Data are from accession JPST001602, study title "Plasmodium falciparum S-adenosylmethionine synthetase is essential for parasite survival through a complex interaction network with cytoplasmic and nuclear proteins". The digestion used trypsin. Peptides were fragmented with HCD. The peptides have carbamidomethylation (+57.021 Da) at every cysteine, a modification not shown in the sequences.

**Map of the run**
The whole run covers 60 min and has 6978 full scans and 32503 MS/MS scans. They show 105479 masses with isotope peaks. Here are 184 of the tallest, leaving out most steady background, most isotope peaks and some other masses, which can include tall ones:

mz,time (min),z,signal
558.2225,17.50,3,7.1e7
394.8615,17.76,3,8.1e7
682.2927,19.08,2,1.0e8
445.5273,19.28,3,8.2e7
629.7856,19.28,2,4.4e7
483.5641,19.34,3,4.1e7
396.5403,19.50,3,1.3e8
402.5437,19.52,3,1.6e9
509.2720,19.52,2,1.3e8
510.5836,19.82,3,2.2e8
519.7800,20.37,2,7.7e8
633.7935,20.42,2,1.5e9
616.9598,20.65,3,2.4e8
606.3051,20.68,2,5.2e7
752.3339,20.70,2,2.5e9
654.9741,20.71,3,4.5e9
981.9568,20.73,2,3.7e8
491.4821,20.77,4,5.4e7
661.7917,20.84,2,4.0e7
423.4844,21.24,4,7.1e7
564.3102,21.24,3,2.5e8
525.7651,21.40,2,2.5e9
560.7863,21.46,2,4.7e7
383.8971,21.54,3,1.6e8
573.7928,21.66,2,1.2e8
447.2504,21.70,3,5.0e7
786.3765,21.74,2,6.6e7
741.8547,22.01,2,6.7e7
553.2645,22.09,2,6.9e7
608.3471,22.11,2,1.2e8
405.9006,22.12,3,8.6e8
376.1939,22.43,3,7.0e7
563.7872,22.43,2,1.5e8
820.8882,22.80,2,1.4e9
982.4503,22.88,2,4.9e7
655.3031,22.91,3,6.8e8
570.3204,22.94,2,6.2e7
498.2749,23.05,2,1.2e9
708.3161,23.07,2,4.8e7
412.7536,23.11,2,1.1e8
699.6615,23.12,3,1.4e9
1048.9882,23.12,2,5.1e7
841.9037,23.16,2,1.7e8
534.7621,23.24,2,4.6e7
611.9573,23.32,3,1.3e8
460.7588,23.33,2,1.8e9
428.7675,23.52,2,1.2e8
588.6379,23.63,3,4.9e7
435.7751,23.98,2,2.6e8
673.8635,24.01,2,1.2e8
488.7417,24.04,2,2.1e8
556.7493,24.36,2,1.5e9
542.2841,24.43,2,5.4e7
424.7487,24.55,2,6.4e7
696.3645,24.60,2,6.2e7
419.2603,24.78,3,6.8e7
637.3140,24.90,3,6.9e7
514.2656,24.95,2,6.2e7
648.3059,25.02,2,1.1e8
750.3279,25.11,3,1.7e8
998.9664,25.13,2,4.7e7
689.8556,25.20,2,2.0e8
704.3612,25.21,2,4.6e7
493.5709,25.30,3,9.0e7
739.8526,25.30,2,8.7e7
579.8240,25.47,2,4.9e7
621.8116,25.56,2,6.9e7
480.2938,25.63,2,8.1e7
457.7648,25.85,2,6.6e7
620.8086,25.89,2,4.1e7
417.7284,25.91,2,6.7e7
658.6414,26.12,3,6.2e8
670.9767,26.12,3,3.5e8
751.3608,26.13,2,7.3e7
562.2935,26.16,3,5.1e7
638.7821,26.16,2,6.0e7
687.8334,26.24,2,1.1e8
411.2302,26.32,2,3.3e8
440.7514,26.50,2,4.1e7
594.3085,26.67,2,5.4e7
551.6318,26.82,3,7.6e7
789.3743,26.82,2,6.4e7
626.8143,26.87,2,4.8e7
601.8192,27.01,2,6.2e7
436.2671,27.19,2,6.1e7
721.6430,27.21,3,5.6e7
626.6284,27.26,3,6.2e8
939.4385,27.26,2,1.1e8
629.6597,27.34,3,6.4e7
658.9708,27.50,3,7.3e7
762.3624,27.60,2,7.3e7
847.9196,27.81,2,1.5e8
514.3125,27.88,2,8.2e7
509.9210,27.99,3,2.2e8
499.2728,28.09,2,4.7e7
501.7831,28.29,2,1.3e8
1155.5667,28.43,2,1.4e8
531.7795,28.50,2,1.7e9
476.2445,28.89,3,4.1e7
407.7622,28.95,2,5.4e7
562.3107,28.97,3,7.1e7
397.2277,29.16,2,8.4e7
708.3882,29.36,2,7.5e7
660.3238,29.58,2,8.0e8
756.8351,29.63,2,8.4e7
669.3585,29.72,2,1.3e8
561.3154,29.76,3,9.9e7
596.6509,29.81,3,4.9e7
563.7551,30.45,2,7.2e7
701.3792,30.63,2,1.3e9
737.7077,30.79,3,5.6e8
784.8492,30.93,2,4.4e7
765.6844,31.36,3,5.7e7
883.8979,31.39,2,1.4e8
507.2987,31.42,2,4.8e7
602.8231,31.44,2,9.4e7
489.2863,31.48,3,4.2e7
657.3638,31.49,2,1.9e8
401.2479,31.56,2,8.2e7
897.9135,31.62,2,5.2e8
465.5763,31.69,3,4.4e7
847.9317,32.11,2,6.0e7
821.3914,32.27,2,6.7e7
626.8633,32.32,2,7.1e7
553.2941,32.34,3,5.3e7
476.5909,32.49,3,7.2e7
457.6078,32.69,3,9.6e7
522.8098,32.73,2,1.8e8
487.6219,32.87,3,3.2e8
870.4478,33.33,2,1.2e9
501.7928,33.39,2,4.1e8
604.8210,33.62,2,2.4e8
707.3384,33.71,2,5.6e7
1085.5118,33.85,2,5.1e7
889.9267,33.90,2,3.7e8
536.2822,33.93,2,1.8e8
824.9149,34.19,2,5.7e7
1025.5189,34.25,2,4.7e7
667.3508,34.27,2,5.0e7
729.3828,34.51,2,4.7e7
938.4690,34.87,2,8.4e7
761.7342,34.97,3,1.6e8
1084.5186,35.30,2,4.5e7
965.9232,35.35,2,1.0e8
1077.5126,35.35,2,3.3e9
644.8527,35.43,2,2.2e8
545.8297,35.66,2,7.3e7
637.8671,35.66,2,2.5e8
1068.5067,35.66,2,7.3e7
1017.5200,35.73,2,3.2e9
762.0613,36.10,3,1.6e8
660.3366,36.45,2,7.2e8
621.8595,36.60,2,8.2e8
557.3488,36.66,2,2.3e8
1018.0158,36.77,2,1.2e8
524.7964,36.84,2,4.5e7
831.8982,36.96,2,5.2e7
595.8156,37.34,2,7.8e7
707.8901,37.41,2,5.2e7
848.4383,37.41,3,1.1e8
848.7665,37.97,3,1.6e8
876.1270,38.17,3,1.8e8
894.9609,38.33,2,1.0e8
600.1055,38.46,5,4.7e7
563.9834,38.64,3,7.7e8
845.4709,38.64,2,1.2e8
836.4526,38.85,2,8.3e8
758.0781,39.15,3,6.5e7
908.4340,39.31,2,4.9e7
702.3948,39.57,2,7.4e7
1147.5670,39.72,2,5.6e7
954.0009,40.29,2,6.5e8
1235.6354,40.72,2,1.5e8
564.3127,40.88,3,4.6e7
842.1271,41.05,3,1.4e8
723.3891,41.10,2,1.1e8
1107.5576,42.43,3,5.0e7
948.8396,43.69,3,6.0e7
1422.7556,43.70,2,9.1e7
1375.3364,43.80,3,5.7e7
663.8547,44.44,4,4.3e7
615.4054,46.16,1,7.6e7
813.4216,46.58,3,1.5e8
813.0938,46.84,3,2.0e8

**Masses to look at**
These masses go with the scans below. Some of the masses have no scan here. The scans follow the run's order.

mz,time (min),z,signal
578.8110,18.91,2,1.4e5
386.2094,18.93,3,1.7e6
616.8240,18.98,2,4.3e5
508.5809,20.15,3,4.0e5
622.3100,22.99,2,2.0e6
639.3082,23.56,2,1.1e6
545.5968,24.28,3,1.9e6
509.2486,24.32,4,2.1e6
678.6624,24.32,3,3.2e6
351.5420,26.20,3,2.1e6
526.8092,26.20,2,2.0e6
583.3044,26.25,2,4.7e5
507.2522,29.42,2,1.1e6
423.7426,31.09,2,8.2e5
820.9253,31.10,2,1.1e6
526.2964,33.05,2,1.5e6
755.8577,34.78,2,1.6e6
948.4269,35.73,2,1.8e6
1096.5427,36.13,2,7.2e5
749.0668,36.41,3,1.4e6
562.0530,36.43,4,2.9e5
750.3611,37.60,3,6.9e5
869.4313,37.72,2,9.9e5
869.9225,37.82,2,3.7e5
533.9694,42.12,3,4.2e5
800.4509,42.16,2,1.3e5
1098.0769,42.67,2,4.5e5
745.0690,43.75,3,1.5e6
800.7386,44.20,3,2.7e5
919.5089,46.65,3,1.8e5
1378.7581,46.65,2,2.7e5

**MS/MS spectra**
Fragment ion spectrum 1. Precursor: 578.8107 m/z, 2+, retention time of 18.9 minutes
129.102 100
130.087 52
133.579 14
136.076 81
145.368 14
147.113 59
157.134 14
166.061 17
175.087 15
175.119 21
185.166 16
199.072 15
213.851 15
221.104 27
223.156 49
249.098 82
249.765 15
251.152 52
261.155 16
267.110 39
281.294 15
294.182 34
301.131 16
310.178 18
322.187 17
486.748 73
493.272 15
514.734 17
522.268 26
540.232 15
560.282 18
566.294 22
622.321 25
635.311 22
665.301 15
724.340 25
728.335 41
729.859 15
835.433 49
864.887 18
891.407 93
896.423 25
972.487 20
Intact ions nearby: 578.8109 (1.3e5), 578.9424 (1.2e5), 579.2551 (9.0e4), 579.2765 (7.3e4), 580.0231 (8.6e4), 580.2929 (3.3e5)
Possible identities:
- IAHNVEQAFK 0.99
Fragment ions:
mz,ion
129.102,y1-H2O
130.087,y1-NH3
147.113,y1
157.134,a2
294.182,y2
322.187,b3
486.748,y8^2
522.268,y9^2
622.321,y5
835.433,y7
972.487,y8

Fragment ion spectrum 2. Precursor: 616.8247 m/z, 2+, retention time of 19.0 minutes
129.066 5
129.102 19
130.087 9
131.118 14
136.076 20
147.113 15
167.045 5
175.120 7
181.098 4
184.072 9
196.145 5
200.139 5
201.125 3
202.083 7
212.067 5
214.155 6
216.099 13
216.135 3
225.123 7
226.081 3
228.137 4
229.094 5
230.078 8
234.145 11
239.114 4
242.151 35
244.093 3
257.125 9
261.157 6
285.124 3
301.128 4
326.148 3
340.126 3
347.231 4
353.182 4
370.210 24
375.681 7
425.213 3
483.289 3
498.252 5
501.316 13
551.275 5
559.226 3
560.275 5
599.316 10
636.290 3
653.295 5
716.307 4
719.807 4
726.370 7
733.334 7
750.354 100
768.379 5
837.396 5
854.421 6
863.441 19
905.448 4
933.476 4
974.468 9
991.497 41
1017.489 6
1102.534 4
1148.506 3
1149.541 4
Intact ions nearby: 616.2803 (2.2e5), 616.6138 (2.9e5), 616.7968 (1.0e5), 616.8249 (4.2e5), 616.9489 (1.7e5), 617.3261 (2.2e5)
Possible identities:
- IQQIPNNYSR 0.99
Fragment ions:
mz,ion
136.076,imm. Y
175.120,y1
214.155,a2
225.123,b2-NH3
229.094,int. NN
242.151,b2
257.125,int. QQ
326.148,int. PNN
353.182,b3-NH3
370.210,b3
375.681,y6^2
425.213,y3
483.289,b4
551.275,y9-H2O^2
560.275,y9^2
653.295,y5
733.334,y6-NH3
750.354,y6
863.441,y7
974.468,y8-NH3
991.497,y8
1102.534,y9-NH3

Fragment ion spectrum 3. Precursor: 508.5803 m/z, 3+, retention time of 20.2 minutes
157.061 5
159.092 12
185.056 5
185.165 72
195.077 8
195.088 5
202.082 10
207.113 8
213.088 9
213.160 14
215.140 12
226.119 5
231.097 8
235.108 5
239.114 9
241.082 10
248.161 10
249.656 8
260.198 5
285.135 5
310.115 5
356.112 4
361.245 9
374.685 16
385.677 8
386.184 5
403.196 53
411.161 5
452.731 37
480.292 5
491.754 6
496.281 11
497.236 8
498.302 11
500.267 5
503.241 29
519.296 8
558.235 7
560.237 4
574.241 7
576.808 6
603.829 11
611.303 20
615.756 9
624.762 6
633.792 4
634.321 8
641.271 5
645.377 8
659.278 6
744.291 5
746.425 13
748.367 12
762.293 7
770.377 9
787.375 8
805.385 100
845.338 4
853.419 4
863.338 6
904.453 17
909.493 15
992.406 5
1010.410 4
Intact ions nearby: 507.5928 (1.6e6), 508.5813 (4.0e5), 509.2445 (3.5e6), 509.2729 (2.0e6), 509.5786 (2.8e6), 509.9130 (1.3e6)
Possible identities:
- YAFSGGGTTIQEHR 0.60
Fragment ions:
mz,ion
207.113,a2
235.108,b2

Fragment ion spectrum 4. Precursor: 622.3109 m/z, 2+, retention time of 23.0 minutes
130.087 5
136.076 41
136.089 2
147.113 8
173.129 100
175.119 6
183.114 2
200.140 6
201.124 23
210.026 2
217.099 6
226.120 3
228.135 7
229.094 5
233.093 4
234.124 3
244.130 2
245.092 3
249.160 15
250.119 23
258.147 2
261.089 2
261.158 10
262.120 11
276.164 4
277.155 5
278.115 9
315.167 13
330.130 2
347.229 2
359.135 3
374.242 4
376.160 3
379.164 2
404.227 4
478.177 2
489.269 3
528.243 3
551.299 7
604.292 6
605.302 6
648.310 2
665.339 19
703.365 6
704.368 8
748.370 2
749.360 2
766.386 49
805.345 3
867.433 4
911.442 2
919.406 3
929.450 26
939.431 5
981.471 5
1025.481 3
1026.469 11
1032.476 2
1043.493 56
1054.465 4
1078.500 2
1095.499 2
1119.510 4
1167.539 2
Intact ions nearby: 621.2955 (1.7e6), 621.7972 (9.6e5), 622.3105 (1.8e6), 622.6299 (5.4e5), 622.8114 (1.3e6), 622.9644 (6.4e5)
Possible identities:
- SINYTNFQTR 0.99
Fragment ions:
mz,ion
136.076,imm. Y
173.129,a2
175.119,y1
183.114,b2-H2O
200.140,int. IN-CO
201.124,b2
228.135,int. IN
234.124,int. NF-CO
250.119,int. NY-CO
262.120,int. NF
278.115,int. NY
315.167,b3
379.164,int. NYT
404.227,y3
551.299,y4
648.310,y5-NH3
665.339,y5
748.370,y6-H2O
749.360,y6-NH3
766.386,y6
911.442,y7-H2O
929.450,y7
1025.481,y8-H2O
1026.469,y8-NH3
1043.493,y8
Looks chimeric with: LYLNNESLNNYHDEK/3 at m/z 622.63, with y1 147.113, b2 277.155, y4 528.243, y6 805.345, y8 1032.476, y9 1119.510

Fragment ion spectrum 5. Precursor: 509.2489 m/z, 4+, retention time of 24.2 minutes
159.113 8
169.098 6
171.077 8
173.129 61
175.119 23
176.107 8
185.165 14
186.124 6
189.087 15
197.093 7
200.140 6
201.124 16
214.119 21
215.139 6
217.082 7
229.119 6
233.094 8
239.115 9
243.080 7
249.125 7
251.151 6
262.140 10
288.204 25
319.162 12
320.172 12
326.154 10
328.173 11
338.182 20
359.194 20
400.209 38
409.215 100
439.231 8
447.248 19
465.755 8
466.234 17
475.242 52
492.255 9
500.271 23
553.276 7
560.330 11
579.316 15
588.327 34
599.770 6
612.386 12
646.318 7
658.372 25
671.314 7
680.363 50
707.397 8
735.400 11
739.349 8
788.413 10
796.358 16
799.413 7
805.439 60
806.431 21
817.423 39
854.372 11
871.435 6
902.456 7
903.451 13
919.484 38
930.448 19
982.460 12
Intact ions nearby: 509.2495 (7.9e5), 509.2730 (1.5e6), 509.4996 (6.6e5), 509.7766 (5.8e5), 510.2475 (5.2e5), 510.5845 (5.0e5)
Possible identities:
- RGNFLFTSESVNEGHPDK 0.99
Fragment ions:
mz,ion
229.119,b4-H2O^2
262.140,y2
328.173,b3
359.194,y3
447.248,a4
475.242,b4
553.276,y5
560.330,a5
588.327,b5
599.770,y11^2
707.397,a6
735.400,b6
796.358,y7
982.460,y9
Looks chimeric with: SLHTLFGDK/2 at m/z 509.27, with b2 201.124, y3 319.162, b3 338.182, b4 439.231, y4 466.234, y5 579.316, y6 680.363, y7 817.423, b8 871.435

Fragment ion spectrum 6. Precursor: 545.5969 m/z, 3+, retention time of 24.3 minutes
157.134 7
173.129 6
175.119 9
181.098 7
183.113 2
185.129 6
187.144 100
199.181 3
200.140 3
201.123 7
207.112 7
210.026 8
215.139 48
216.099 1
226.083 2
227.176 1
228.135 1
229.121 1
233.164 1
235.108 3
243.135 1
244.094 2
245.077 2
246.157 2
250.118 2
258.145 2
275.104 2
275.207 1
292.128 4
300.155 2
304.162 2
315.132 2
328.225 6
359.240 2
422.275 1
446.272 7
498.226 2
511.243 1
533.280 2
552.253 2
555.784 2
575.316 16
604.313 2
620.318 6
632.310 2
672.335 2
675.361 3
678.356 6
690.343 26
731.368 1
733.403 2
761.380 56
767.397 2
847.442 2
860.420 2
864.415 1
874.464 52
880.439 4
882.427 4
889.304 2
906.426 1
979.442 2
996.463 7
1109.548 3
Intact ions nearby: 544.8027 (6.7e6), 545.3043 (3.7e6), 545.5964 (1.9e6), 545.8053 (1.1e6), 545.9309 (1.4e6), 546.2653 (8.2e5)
Possible identities:
- YQSFINDDETFKK 0.90
Fragment ions:
mz,ion
275.104,b2-NH3
275.207,y2
292.128,b2
422.275,y3
672.335,y11^2
767.397,y6
864.415,y7-H2O
882.427,y7
979.442,y8-NH3
996.463,y8
1109.548,y9

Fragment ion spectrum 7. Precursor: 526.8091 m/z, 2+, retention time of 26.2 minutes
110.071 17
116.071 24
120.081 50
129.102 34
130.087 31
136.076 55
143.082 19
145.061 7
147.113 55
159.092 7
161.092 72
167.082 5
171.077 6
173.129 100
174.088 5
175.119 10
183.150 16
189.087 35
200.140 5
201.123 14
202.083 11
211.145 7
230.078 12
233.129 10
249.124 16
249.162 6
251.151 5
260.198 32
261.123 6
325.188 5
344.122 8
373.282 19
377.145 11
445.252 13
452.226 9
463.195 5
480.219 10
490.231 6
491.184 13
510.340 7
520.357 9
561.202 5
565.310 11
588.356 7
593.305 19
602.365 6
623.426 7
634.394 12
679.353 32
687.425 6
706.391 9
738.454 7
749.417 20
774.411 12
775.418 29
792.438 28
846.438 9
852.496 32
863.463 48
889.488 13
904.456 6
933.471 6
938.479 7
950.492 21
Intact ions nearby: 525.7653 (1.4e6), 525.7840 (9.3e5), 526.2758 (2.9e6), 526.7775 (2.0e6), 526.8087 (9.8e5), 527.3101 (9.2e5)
Possible identities:
- SINDLHLIK 0.99
Fragment ions:
mz,ion
110.071,imm. H
129.102,y1-H2O
130.087,y1-NH3
147.113,y1
173.129,a2
201.123,b2
260.198,y2
373.282,y3
480.219,int. NDLH
510.340,y4
623.426,y5
738.454,y6
775.418,b7-H2O
852.496,y7
Looks chimeric with: YPLNLYNR/2 at m/z 526.78, with y1 175.119, b2 261.123, y3 452.226, y4 565.310, y5 679.353, y6 792.438, y7 889.488

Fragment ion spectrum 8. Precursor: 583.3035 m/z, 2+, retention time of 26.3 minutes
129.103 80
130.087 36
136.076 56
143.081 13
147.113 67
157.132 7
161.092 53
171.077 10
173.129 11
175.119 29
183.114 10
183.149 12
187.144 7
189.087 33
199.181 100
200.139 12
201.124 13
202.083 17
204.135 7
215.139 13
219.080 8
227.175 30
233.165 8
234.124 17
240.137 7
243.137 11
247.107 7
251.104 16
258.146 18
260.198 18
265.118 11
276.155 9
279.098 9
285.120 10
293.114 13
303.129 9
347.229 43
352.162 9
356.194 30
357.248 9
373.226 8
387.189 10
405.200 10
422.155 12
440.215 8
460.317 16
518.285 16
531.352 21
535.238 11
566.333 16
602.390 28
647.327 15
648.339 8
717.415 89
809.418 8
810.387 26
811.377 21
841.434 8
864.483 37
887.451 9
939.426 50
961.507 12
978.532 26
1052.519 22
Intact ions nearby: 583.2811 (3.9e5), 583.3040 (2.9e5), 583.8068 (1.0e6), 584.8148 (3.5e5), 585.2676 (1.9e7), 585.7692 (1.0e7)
Possible identities:
- LLEYELEEK 0.99
Fragment ions:
mz,ion
129.103,y1-H2O
130.087,y1-NH3
136.076,imm. Y
147.113,y1
199.181,a2
227.175,b2
258.146,y2-H2O
276.155,y2
387.189,y3-H2O
405.200,y3
422.155,int. EYE
518.285,y4
535.238,int. LEYE
647.327,y5
810.387,y6
939.426,y7
1052.519,y8

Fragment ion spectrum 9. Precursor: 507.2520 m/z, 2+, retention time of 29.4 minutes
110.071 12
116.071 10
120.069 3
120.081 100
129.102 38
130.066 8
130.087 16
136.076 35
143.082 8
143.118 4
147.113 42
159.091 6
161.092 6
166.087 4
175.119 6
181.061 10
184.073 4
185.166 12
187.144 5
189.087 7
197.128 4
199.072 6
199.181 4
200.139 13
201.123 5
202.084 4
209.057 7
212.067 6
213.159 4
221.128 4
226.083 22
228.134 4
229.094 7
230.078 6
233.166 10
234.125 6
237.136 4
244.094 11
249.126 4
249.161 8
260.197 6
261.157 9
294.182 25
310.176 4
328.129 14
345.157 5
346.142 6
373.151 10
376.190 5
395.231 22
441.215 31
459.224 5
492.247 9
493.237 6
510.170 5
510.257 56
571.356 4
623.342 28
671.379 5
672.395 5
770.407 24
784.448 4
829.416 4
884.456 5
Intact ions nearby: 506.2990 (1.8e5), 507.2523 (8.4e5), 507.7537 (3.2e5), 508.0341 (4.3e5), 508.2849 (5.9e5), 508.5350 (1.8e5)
Possible identities:
- ENFIDTFK 0.99
Fragment ions:
mz,ion
120.081,imm. F
129.102,y1-H2O
130.087,y1-NH3
147.113,y1
221.128,int. TF-CO
226.083,b2-H2O
244.094,b2
249.126,int. TF
294.182,y2
373.151,b3-H2O
376.190,int. FID
395.231,y3
492.247,y4-H2O
510.257,y4
623.342,y5
770.407,y6
884.456,y7

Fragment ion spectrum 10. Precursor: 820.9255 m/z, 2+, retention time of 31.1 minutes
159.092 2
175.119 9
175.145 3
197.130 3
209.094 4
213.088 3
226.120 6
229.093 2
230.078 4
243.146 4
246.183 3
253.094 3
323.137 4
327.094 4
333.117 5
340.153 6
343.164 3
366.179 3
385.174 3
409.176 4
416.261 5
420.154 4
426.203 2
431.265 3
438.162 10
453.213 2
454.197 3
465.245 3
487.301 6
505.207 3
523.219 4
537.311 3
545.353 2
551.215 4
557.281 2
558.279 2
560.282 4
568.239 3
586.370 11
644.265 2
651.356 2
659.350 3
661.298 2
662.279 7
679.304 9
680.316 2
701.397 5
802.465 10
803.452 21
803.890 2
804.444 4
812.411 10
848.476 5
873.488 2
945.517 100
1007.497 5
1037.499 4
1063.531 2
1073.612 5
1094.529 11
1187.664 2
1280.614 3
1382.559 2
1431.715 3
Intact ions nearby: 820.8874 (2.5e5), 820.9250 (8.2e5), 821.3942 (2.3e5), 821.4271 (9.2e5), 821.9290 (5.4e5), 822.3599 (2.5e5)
Possible identities:
- [-17.0265]-QIDNNKPFDVAGAIR 0.99
Fragment ions:
mz,ion
175.119,y1
197.130,a2
229.093,int. NN
230.078,int. DN
243.146,int. NK
340.153,b3
343.164,int. IDN
416.261,y4
426.203,a4
454.197,b4
487.301,y5
537.311,y10^2
551.215,b5-NH3
568.239,b5
586.370,y6
651.356,y12^2
679.304,b6-NH3
701.397,y7
812.411,p-NH3^2
848.476,y8
945.517,y9
1073.612,y10
1187.664,y11

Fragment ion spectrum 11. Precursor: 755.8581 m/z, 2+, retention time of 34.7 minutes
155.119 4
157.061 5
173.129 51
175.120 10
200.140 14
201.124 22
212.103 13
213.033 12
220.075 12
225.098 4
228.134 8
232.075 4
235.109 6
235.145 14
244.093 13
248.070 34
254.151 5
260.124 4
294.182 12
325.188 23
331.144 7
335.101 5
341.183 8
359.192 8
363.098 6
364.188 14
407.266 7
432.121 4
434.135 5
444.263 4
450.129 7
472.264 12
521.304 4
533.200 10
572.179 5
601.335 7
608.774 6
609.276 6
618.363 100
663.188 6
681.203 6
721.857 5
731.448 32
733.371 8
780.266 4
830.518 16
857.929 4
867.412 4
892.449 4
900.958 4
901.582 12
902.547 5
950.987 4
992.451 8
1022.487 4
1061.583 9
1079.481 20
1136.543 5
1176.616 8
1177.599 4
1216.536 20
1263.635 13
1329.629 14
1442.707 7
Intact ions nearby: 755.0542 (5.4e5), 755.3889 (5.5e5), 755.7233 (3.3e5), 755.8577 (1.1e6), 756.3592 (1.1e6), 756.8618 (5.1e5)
Possible identities:
- SCSDCAVIPNLFK 0.99
Fragment ions:
mz,ion
220.075,a2
248.070,b2
294.182,y2
325.188,int. IPN
331.144,int. CAV
335.101,b3
363.098,int. CSD
407.266,y3
432.121,b4-H2O
434.135,int. SDCA
450.129,b4
521.304,y4
601.335,y5-NH3
618.363,y5
663.188,b6-H2O
681.203,b6
731.448,y6
780.266,b7
830.518,y7
1061.583,y9
1176.616,y10
1263.635,y11

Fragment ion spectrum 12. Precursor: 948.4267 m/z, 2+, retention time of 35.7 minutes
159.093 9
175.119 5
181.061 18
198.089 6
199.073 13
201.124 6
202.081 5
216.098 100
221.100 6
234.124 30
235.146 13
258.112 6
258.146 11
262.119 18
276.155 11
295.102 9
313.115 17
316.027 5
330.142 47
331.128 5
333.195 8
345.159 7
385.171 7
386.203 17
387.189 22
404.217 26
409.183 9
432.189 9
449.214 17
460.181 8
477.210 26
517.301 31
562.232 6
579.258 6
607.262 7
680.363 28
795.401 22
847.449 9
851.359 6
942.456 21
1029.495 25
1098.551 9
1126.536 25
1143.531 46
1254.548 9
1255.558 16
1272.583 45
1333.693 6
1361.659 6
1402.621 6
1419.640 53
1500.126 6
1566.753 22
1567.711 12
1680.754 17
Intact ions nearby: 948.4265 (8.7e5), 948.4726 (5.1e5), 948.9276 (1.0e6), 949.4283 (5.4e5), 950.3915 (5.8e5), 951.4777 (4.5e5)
Possible identities:
- SQNFFENSFDYLQEK 0.99
Fragment ions:
mz,ion
198.089,b2-H2O
199.073,b2-NH3
202.081,int. NS
216.098,b2
234.124,int. NF-CO
258.146,y2-H2O
262.119,int. NF
276.155,y2
313.115,b3-NH3
330.142,b3
331.128,int. ENS
386.203,y3-H2O
387.189,y3-NH3
404.217,y3
449.214,a4
460.181,b4-NH3
477.210,b4
517.301,y4
607.262,b5-NH3
680.363,y5
795.401,y6
942.456,y7
1029.495,y8
1143.531,y9
1254.548,y10-H2O
1255.558,y10-NH3
1272.583,y10
1402.621,y11-NH3
1419.640,y11
1680.754,y13

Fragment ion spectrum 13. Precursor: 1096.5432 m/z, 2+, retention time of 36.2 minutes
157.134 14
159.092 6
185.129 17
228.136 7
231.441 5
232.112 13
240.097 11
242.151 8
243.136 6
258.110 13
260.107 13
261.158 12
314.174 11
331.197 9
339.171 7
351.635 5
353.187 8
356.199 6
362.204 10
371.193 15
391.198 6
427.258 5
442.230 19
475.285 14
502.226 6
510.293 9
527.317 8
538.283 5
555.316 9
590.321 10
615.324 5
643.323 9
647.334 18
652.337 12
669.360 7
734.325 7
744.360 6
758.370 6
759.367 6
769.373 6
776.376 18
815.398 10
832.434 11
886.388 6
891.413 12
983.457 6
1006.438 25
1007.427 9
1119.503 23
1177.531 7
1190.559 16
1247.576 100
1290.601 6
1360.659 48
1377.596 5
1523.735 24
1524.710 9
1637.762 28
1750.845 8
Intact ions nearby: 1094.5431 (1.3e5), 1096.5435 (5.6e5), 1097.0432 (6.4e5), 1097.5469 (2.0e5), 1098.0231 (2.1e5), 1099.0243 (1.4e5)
Possible identities:
- ALEQLNYLGALDDEGDLTNK 0.99
Fragment ions:
mz,ion
157.134,a2
185.129,b2
228.136,int. LN
240.097,int. EQ-H2O
242.151,int. QL
243.136,int. LE
258.110,int. EQ
261.158,y2
314.174,b3
362.204,y3
371.193,int. LEQ
391.198,int. LNY
442.230,b4
475.285,y4
527.317,a5
538.283,b5-NH3
555.316,b5
590.321,y5
647.334,y6
652.337,b6-NH3
669.360,b6
758.370,y7-H2O
776.376,y7
815.398,b7-NH3
832.434,b7
891.413,y8
1006.438,y9
1119.503,y10
1190.559,y11
1247.576,y12
1360.659,y13
1523.735,y14
1637.762,y15
1750.845,y16

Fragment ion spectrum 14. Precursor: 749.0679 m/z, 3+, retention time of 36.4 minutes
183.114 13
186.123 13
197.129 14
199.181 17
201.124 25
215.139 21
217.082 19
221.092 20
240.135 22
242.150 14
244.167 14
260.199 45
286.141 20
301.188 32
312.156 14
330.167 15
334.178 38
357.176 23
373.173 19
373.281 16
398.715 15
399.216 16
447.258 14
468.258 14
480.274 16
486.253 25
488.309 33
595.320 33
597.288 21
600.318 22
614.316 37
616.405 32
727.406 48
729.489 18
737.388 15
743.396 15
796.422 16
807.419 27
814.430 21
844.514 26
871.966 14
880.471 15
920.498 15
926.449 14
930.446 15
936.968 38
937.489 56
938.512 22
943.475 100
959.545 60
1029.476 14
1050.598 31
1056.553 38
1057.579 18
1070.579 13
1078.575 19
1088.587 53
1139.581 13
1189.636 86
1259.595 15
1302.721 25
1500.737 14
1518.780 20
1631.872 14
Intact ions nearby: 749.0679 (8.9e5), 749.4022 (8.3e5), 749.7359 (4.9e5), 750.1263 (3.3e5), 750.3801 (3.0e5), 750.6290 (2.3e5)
Possible identities:
- KEDIQLSELTEDDIKDILK 0.99
Fragment ions:
mz,ion
183.114,int. LS-H2O
197.129,int. LT-H2O
201.124,int. LS
215.139,int. LT
217.082,int. SE
240.135,b2-H2O
242.150,int. IQ
260.199,y2
312.156,int. LSE-H2O
330.167,int. LSE
357.176,int. DIQ
373.173,b3
373.281,y3
398.715,b7-H2O^2
480.274,y8^2
486.253,b4
488.309,y4
595.320,y10^2
597.288,b5-NH3
614.316,b5
616.405,y5
727.406,b6
729.489,y6
743.396,p-NH3^3
796.422,b7-H2O
814.430,b7
844.514,y7
871.966,y15-NH3^2
880.471,y15^2
926.449,b8-NH3
936.968,b16^2
943.475,b8
959.545,y8
1056.553,b9
1070.579,y9-H2O
1088.587,y9
1189.636,y10
1302.721,y11
1518.780,y13
1631.872,y14

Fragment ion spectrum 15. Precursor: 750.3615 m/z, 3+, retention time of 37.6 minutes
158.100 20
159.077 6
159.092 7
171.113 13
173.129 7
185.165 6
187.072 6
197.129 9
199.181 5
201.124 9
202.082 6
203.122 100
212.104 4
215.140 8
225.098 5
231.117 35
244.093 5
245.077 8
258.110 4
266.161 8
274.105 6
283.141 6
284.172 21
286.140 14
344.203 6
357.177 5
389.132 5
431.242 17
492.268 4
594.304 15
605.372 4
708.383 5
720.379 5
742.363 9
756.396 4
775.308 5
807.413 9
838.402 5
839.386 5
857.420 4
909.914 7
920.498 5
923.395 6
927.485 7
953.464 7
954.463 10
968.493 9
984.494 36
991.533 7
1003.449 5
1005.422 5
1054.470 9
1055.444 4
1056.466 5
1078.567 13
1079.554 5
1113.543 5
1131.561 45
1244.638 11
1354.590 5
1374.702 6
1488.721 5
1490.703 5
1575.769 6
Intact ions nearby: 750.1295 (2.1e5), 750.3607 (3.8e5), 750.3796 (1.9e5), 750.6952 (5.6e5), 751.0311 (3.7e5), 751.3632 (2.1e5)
Possible identities:
- MVLSGEGSDEIFGGYLYFHK 0.99
Fragment ions:
mz,ion
159.077,int. GE-CO
173.129,int. LS-CO
187.072,int. GE
201.124,int. LS
203.122,a2
231.117,b2
244.093,int. GEG
245.077,int. DE
266.161,y2-H2O
274.105,int. SGE
284.172,y2
344.203,b3
389.132,int. EGSD
431.242,y3
594.304,y4
909.914,y16^2
927.485,y7
984.494,y8
1005.422,b10
1131.561,y9
1244.638,y10
1488.721,y12
1575.769,y13

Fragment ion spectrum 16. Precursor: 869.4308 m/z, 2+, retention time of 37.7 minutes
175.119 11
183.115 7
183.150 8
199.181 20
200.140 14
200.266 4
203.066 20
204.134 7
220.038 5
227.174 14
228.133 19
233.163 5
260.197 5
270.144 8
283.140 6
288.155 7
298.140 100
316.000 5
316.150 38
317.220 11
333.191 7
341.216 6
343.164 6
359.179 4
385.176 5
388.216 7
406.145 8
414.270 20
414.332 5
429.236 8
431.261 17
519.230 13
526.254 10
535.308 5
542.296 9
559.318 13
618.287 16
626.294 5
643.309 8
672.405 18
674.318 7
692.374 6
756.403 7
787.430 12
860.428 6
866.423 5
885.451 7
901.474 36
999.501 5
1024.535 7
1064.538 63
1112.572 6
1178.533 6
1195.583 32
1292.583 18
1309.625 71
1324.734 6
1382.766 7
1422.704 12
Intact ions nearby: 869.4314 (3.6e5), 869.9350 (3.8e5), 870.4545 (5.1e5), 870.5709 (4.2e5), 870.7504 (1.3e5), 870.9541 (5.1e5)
Possible identities:
- DSLINMYNDLQNGLK 0.99
Fragment ions:
mz,ion
199.181,int. LI-CO
200.140,int. IN-CO
203.066,b2
227.174,int. LI
228.133,int. IN
260.197,y2
288.155,a3
298.140,b3-H2O
316.150,b3
317.220,y3
341.216,int. LIN
343.164,int. NDL
429.236,b4
431.261,y4
526.254,b5-NH3
542.296,y5-NH3
559.318,y5
672.405,y6
674.318,b6
787.430,y7
860.428,p-H2O^2
901.474,y8
1064.538,y9
1195.583,y10
1292.583,y11-NH3
1309.625,y11
1422.704,y12
Looks chimeric with: ESVVYGLHNLLVPIGK/2 at m/z 869.50, with y2 204.134, y4 414.270, b8 885.451, b10 1112.572, b12 1324.734

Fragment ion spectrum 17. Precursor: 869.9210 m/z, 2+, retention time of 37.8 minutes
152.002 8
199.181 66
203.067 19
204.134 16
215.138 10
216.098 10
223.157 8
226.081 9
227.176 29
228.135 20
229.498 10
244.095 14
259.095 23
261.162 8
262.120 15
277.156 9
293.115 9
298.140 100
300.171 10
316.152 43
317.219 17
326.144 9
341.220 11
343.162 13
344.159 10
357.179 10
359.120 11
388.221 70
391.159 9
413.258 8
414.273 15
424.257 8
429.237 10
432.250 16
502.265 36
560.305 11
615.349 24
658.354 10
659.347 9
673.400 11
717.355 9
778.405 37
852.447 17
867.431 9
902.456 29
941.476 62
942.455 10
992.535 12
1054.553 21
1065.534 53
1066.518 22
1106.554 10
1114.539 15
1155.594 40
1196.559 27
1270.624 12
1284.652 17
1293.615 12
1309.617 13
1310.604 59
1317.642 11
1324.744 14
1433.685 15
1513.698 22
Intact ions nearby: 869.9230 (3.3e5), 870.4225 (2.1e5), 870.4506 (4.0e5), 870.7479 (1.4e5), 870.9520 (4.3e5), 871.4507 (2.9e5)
Compared with scan 16, this peptide measures about 0.98 Da heavier. Shared peaks include scan 16's b2, b3, b4 and y3. Shifted by that mass: scan 16's y4 to 432.250, y5 to 560.305, y6 to 673.400, y8 to 902.456, y9 to 1065.534.
Possible identities:
- DSLINMYNDLQN[+0.9840]GLK 0.98
Fragment ions:
mz,ion
203.067,b2
298.140,b3-H2O
316.152,b3
317.219,y3
341.220,int. LIN
343.162,int. NDL
357.179,int. DLQ
429.237,b4
432.250,y4
560.305,y5
673.400,y6
902.456,y8
1065.534,y9
1196.559,y10
1310.604,y11

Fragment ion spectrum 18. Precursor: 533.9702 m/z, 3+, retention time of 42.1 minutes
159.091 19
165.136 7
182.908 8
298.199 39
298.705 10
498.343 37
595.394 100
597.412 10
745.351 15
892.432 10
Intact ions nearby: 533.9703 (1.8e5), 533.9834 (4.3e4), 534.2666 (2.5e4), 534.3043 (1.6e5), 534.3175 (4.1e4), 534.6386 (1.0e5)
Possible identities:
- SKEVWDFLPPIIR 0.90
Fragment ions:
mz,ion
159.091,imm. W
298.199,y5^2
498.343,y4
595.394,y5
745.351,b6
892.432,b7

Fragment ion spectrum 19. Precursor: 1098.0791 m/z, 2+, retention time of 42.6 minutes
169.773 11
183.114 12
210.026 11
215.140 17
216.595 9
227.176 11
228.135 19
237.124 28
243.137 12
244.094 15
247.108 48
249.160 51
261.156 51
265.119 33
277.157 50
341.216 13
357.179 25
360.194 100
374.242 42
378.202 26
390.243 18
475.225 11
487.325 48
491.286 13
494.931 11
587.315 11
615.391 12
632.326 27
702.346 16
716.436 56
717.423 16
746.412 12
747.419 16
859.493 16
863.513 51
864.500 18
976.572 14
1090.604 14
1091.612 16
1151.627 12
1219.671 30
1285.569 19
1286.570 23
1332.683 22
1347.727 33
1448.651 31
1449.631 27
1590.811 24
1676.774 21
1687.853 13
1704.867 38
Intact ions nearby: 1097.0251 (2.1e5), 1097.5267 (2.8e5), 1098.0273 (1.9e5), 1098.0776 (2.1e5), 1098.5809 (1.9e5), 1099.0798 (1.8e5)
Possible identities:
- YTLLNNEQENLFTQLLNK 0.99
Fragment ions:
mz,ion
215.140,int. TL
227.176,int. LL
228.135,int. LN
237.124,a2
244.094,int. NE
247.108,b2-H2O
261.156,y2
265.119,b2
357.179,int. ENL
360.194,b3-H2O
374.242,y3
378.202,b3
487.325,y4
491.286,b4
587.315,b5-H2O
615.391,y5
702.346,b6-NH3
716.436,y6
863.513,y7
976.572,y8
1219.671,y10
1347.727,y11
1590.811,y13
1687.853,y14-NH3
1704.867,y14

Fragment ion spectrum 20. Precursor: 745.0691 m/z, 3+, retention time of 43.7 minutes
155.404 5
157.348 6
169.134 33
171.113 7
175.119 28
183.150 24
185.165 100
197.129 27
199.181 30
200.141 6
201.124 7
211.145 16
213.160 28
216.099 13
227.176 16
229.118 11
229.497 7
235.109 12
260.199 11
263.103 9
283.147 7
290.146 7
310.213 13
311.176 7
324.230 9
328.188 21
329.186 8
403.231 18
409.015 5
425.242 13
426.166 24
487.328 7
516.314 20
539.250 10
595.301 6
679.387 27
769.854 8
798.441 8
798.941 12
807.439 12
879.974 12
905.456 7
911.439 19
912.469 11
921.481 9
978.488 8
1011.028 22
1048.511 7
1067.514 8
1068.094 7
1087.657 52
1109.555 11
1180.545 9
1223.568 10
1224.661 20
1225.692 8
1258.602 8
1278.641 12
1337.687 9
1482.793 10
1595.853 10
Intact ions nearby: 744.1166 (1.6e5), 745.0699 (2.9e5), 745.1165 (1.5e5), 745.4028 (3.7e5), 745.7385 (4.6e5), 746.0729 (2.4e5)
Possible identities:
- VIDFYIEEHPLNLYNLLK 0.90
Fragment ions:
mz,ion
185.165,a2
213.160,b2
260.199,y2
328.188,b3
426.166,int. DFY
487.328,y4
539.250,int. IDFY
798.441,y13^2
798.941,y13^2 M+1
879.974,y14^2
978.488,b16-H2O^2
1011.028,y16^2
1087.657,y9
1482.793,y12
1595.853,y13

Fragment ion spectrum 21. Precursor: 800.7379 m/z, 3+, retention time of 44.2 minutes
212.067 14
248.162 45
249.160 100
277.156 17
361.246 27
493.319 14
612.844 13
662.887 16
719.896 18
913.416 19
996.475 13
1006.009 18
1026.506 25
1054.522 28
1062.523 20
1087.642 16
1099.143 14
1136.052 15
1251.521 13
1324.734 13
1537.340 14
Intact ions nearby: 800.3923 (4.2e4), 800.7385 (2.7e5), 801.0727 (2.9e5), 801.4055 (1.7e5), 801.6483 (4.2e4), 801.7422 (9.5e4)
Possible identities:
- LYNNNDDIDVHELLEEIITK 0.90
Fragment ions:
mz,ion
248.162,y2
249.160,a2
277.156,b2
361.246,y3
612.844,y10^2
719.896,y12^2
1062.523,y18^2
1087.642,y9

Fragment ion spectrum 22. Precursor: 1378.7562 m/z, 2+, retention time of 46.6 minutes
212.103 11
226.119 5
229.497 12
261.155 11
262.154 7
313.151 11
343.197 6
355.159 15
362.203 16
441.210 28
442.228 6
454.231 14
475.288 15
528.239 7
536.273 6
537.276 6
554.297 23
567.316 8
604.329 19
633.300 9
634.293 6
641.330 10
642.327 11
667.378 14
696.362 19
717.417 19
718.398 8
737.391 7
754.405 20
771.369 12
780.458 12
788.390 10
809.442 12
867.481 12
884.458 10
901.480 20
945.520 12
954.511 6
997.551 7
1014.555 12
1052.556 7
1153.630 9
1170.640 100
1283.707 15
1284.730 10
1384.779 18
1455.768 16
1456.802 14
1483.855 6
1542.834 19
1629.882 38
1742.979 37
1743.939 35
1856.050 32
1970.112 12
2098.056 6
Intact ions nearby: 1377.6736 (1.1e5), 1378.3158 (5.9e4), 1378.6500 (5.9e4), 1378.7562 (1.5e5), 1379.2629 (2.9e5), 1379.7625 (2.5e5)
Possible identities:
- FLSPNTQIILSSATLPQEVLEITNK 0.99
Fragment ions:
mz,ion
212.103,int. PN
226.119,int. PQ
261.155,b2
313.151,int. PNT
343.197,int. TQI
355.159,int. PQE
362.203,y3
441.210,int. PNTQ
454.231,int. PQEV
475.288,y4
554.297,int. PNTQI
567.316,int. PQEVL
604.329,y5
642.327,b6-H2O
667.378,int. PNTQII
717.417,y6
771.369,b7-NH3
788.390,b7
884.458,b8-NH3
901.480,b8
945.520,y8
997.551,b9-NH3
1014.555,b9
1153.630,y10-NH3
1170.640,y10
1283.707,y11
1384.779,y12
1455.768,b14-H2O
1542.834,y14
1629.882,y15
1742.979,y16
1856.050,y17

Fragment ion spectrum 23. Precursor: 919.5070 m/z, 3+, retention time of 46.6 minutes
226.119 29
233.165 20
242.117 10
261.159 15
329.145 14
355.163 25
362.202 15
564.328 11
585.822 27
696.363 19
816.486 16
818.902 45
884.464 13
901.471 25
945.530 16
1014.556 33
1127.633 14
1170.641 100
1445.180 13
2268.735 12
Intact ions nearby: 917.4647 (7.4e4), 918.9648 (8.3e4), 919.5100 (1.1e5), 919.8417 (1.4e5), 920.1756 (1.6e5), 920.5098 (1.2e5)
Same neutral mass as scan 22, in a different charge state and at about the same time. The peaks in common include scan 22's b2, b8, b9, y3, y8 and y10.
Possible identities:
- FLSPNTQIILSSATLPQEVLEITNK 0.90
Fragment ions:
mz,ion
226.119,int. PQ
233.165,a2
261.159,b2
355.163,int. PQE
362.202,y3
585.822,y10^2
816.486,y7
884.464,b8-NH3
901.471,b8
945.530,y8
1014.556,b9
1127.633,b10
1170.641,y10

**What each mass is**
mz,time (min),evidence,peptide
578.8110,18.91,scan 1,IAHNVEQAFK
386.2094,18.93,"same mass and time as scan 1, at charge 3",IAHNVEQAFK
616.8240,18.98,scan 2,IQQIPNNYSR
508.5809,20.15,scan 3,YAFSGGGTTIQEHR (uncertain)
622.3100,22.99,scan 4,SINYTNFQTR
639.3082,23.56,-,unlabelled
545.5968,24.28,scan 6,YQSFINDDETFKK
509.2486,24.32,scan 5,RGNFLFTSESVNEGHPDK
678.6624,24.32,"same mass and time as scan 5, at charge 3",RGNFLFTSESVNEGHPDK
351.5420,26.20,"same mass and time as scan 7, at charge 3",SINDLHLIK
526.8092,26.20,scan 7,SINDLHLIK
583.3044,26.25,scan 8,LLEYELEEK
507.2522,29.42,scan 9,ENFIDTFK
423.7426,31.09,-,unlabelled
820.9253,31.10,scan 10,[-17.0265]-QIDNNKPFDVAGAIR
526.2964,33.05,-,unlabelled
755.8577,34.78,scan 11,SCSDCAVIPNLFK
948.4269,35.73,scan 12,SQNFFENSFDYLQEK
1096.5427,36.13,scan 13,ALEQLNYLGALDDEGDLTNK
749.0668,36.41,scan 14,KEDIQLSELTEDDIKDILK
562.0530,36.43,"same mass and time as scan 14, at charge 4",KEDIQLSELTEDDIKDILK
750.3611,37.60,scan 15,MVLSGEGSDEIFGGYLYFHK
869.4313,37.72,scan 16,DSLINMYNDLQNGLK
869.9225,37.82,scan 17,DSLINMYNDLQN[+0.9840]GLK
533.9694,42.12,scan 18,SKEVWDFLPPIIR
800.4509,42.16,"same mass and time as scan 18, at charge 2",SKEVWDFLPPIIR
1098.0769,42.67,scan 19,YTLLNNEQENLFTQLLNK
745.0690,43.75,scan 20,VIDFYIEEHPLNLYNLLK
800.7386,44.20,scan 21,LYNNNDDIDVHELLEEIITK
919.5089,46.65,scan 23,FLSPNTQIILSSATLPQEVLEITNK
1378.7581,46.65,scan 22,FLSPNTQIILSSATLPQEVLEITNK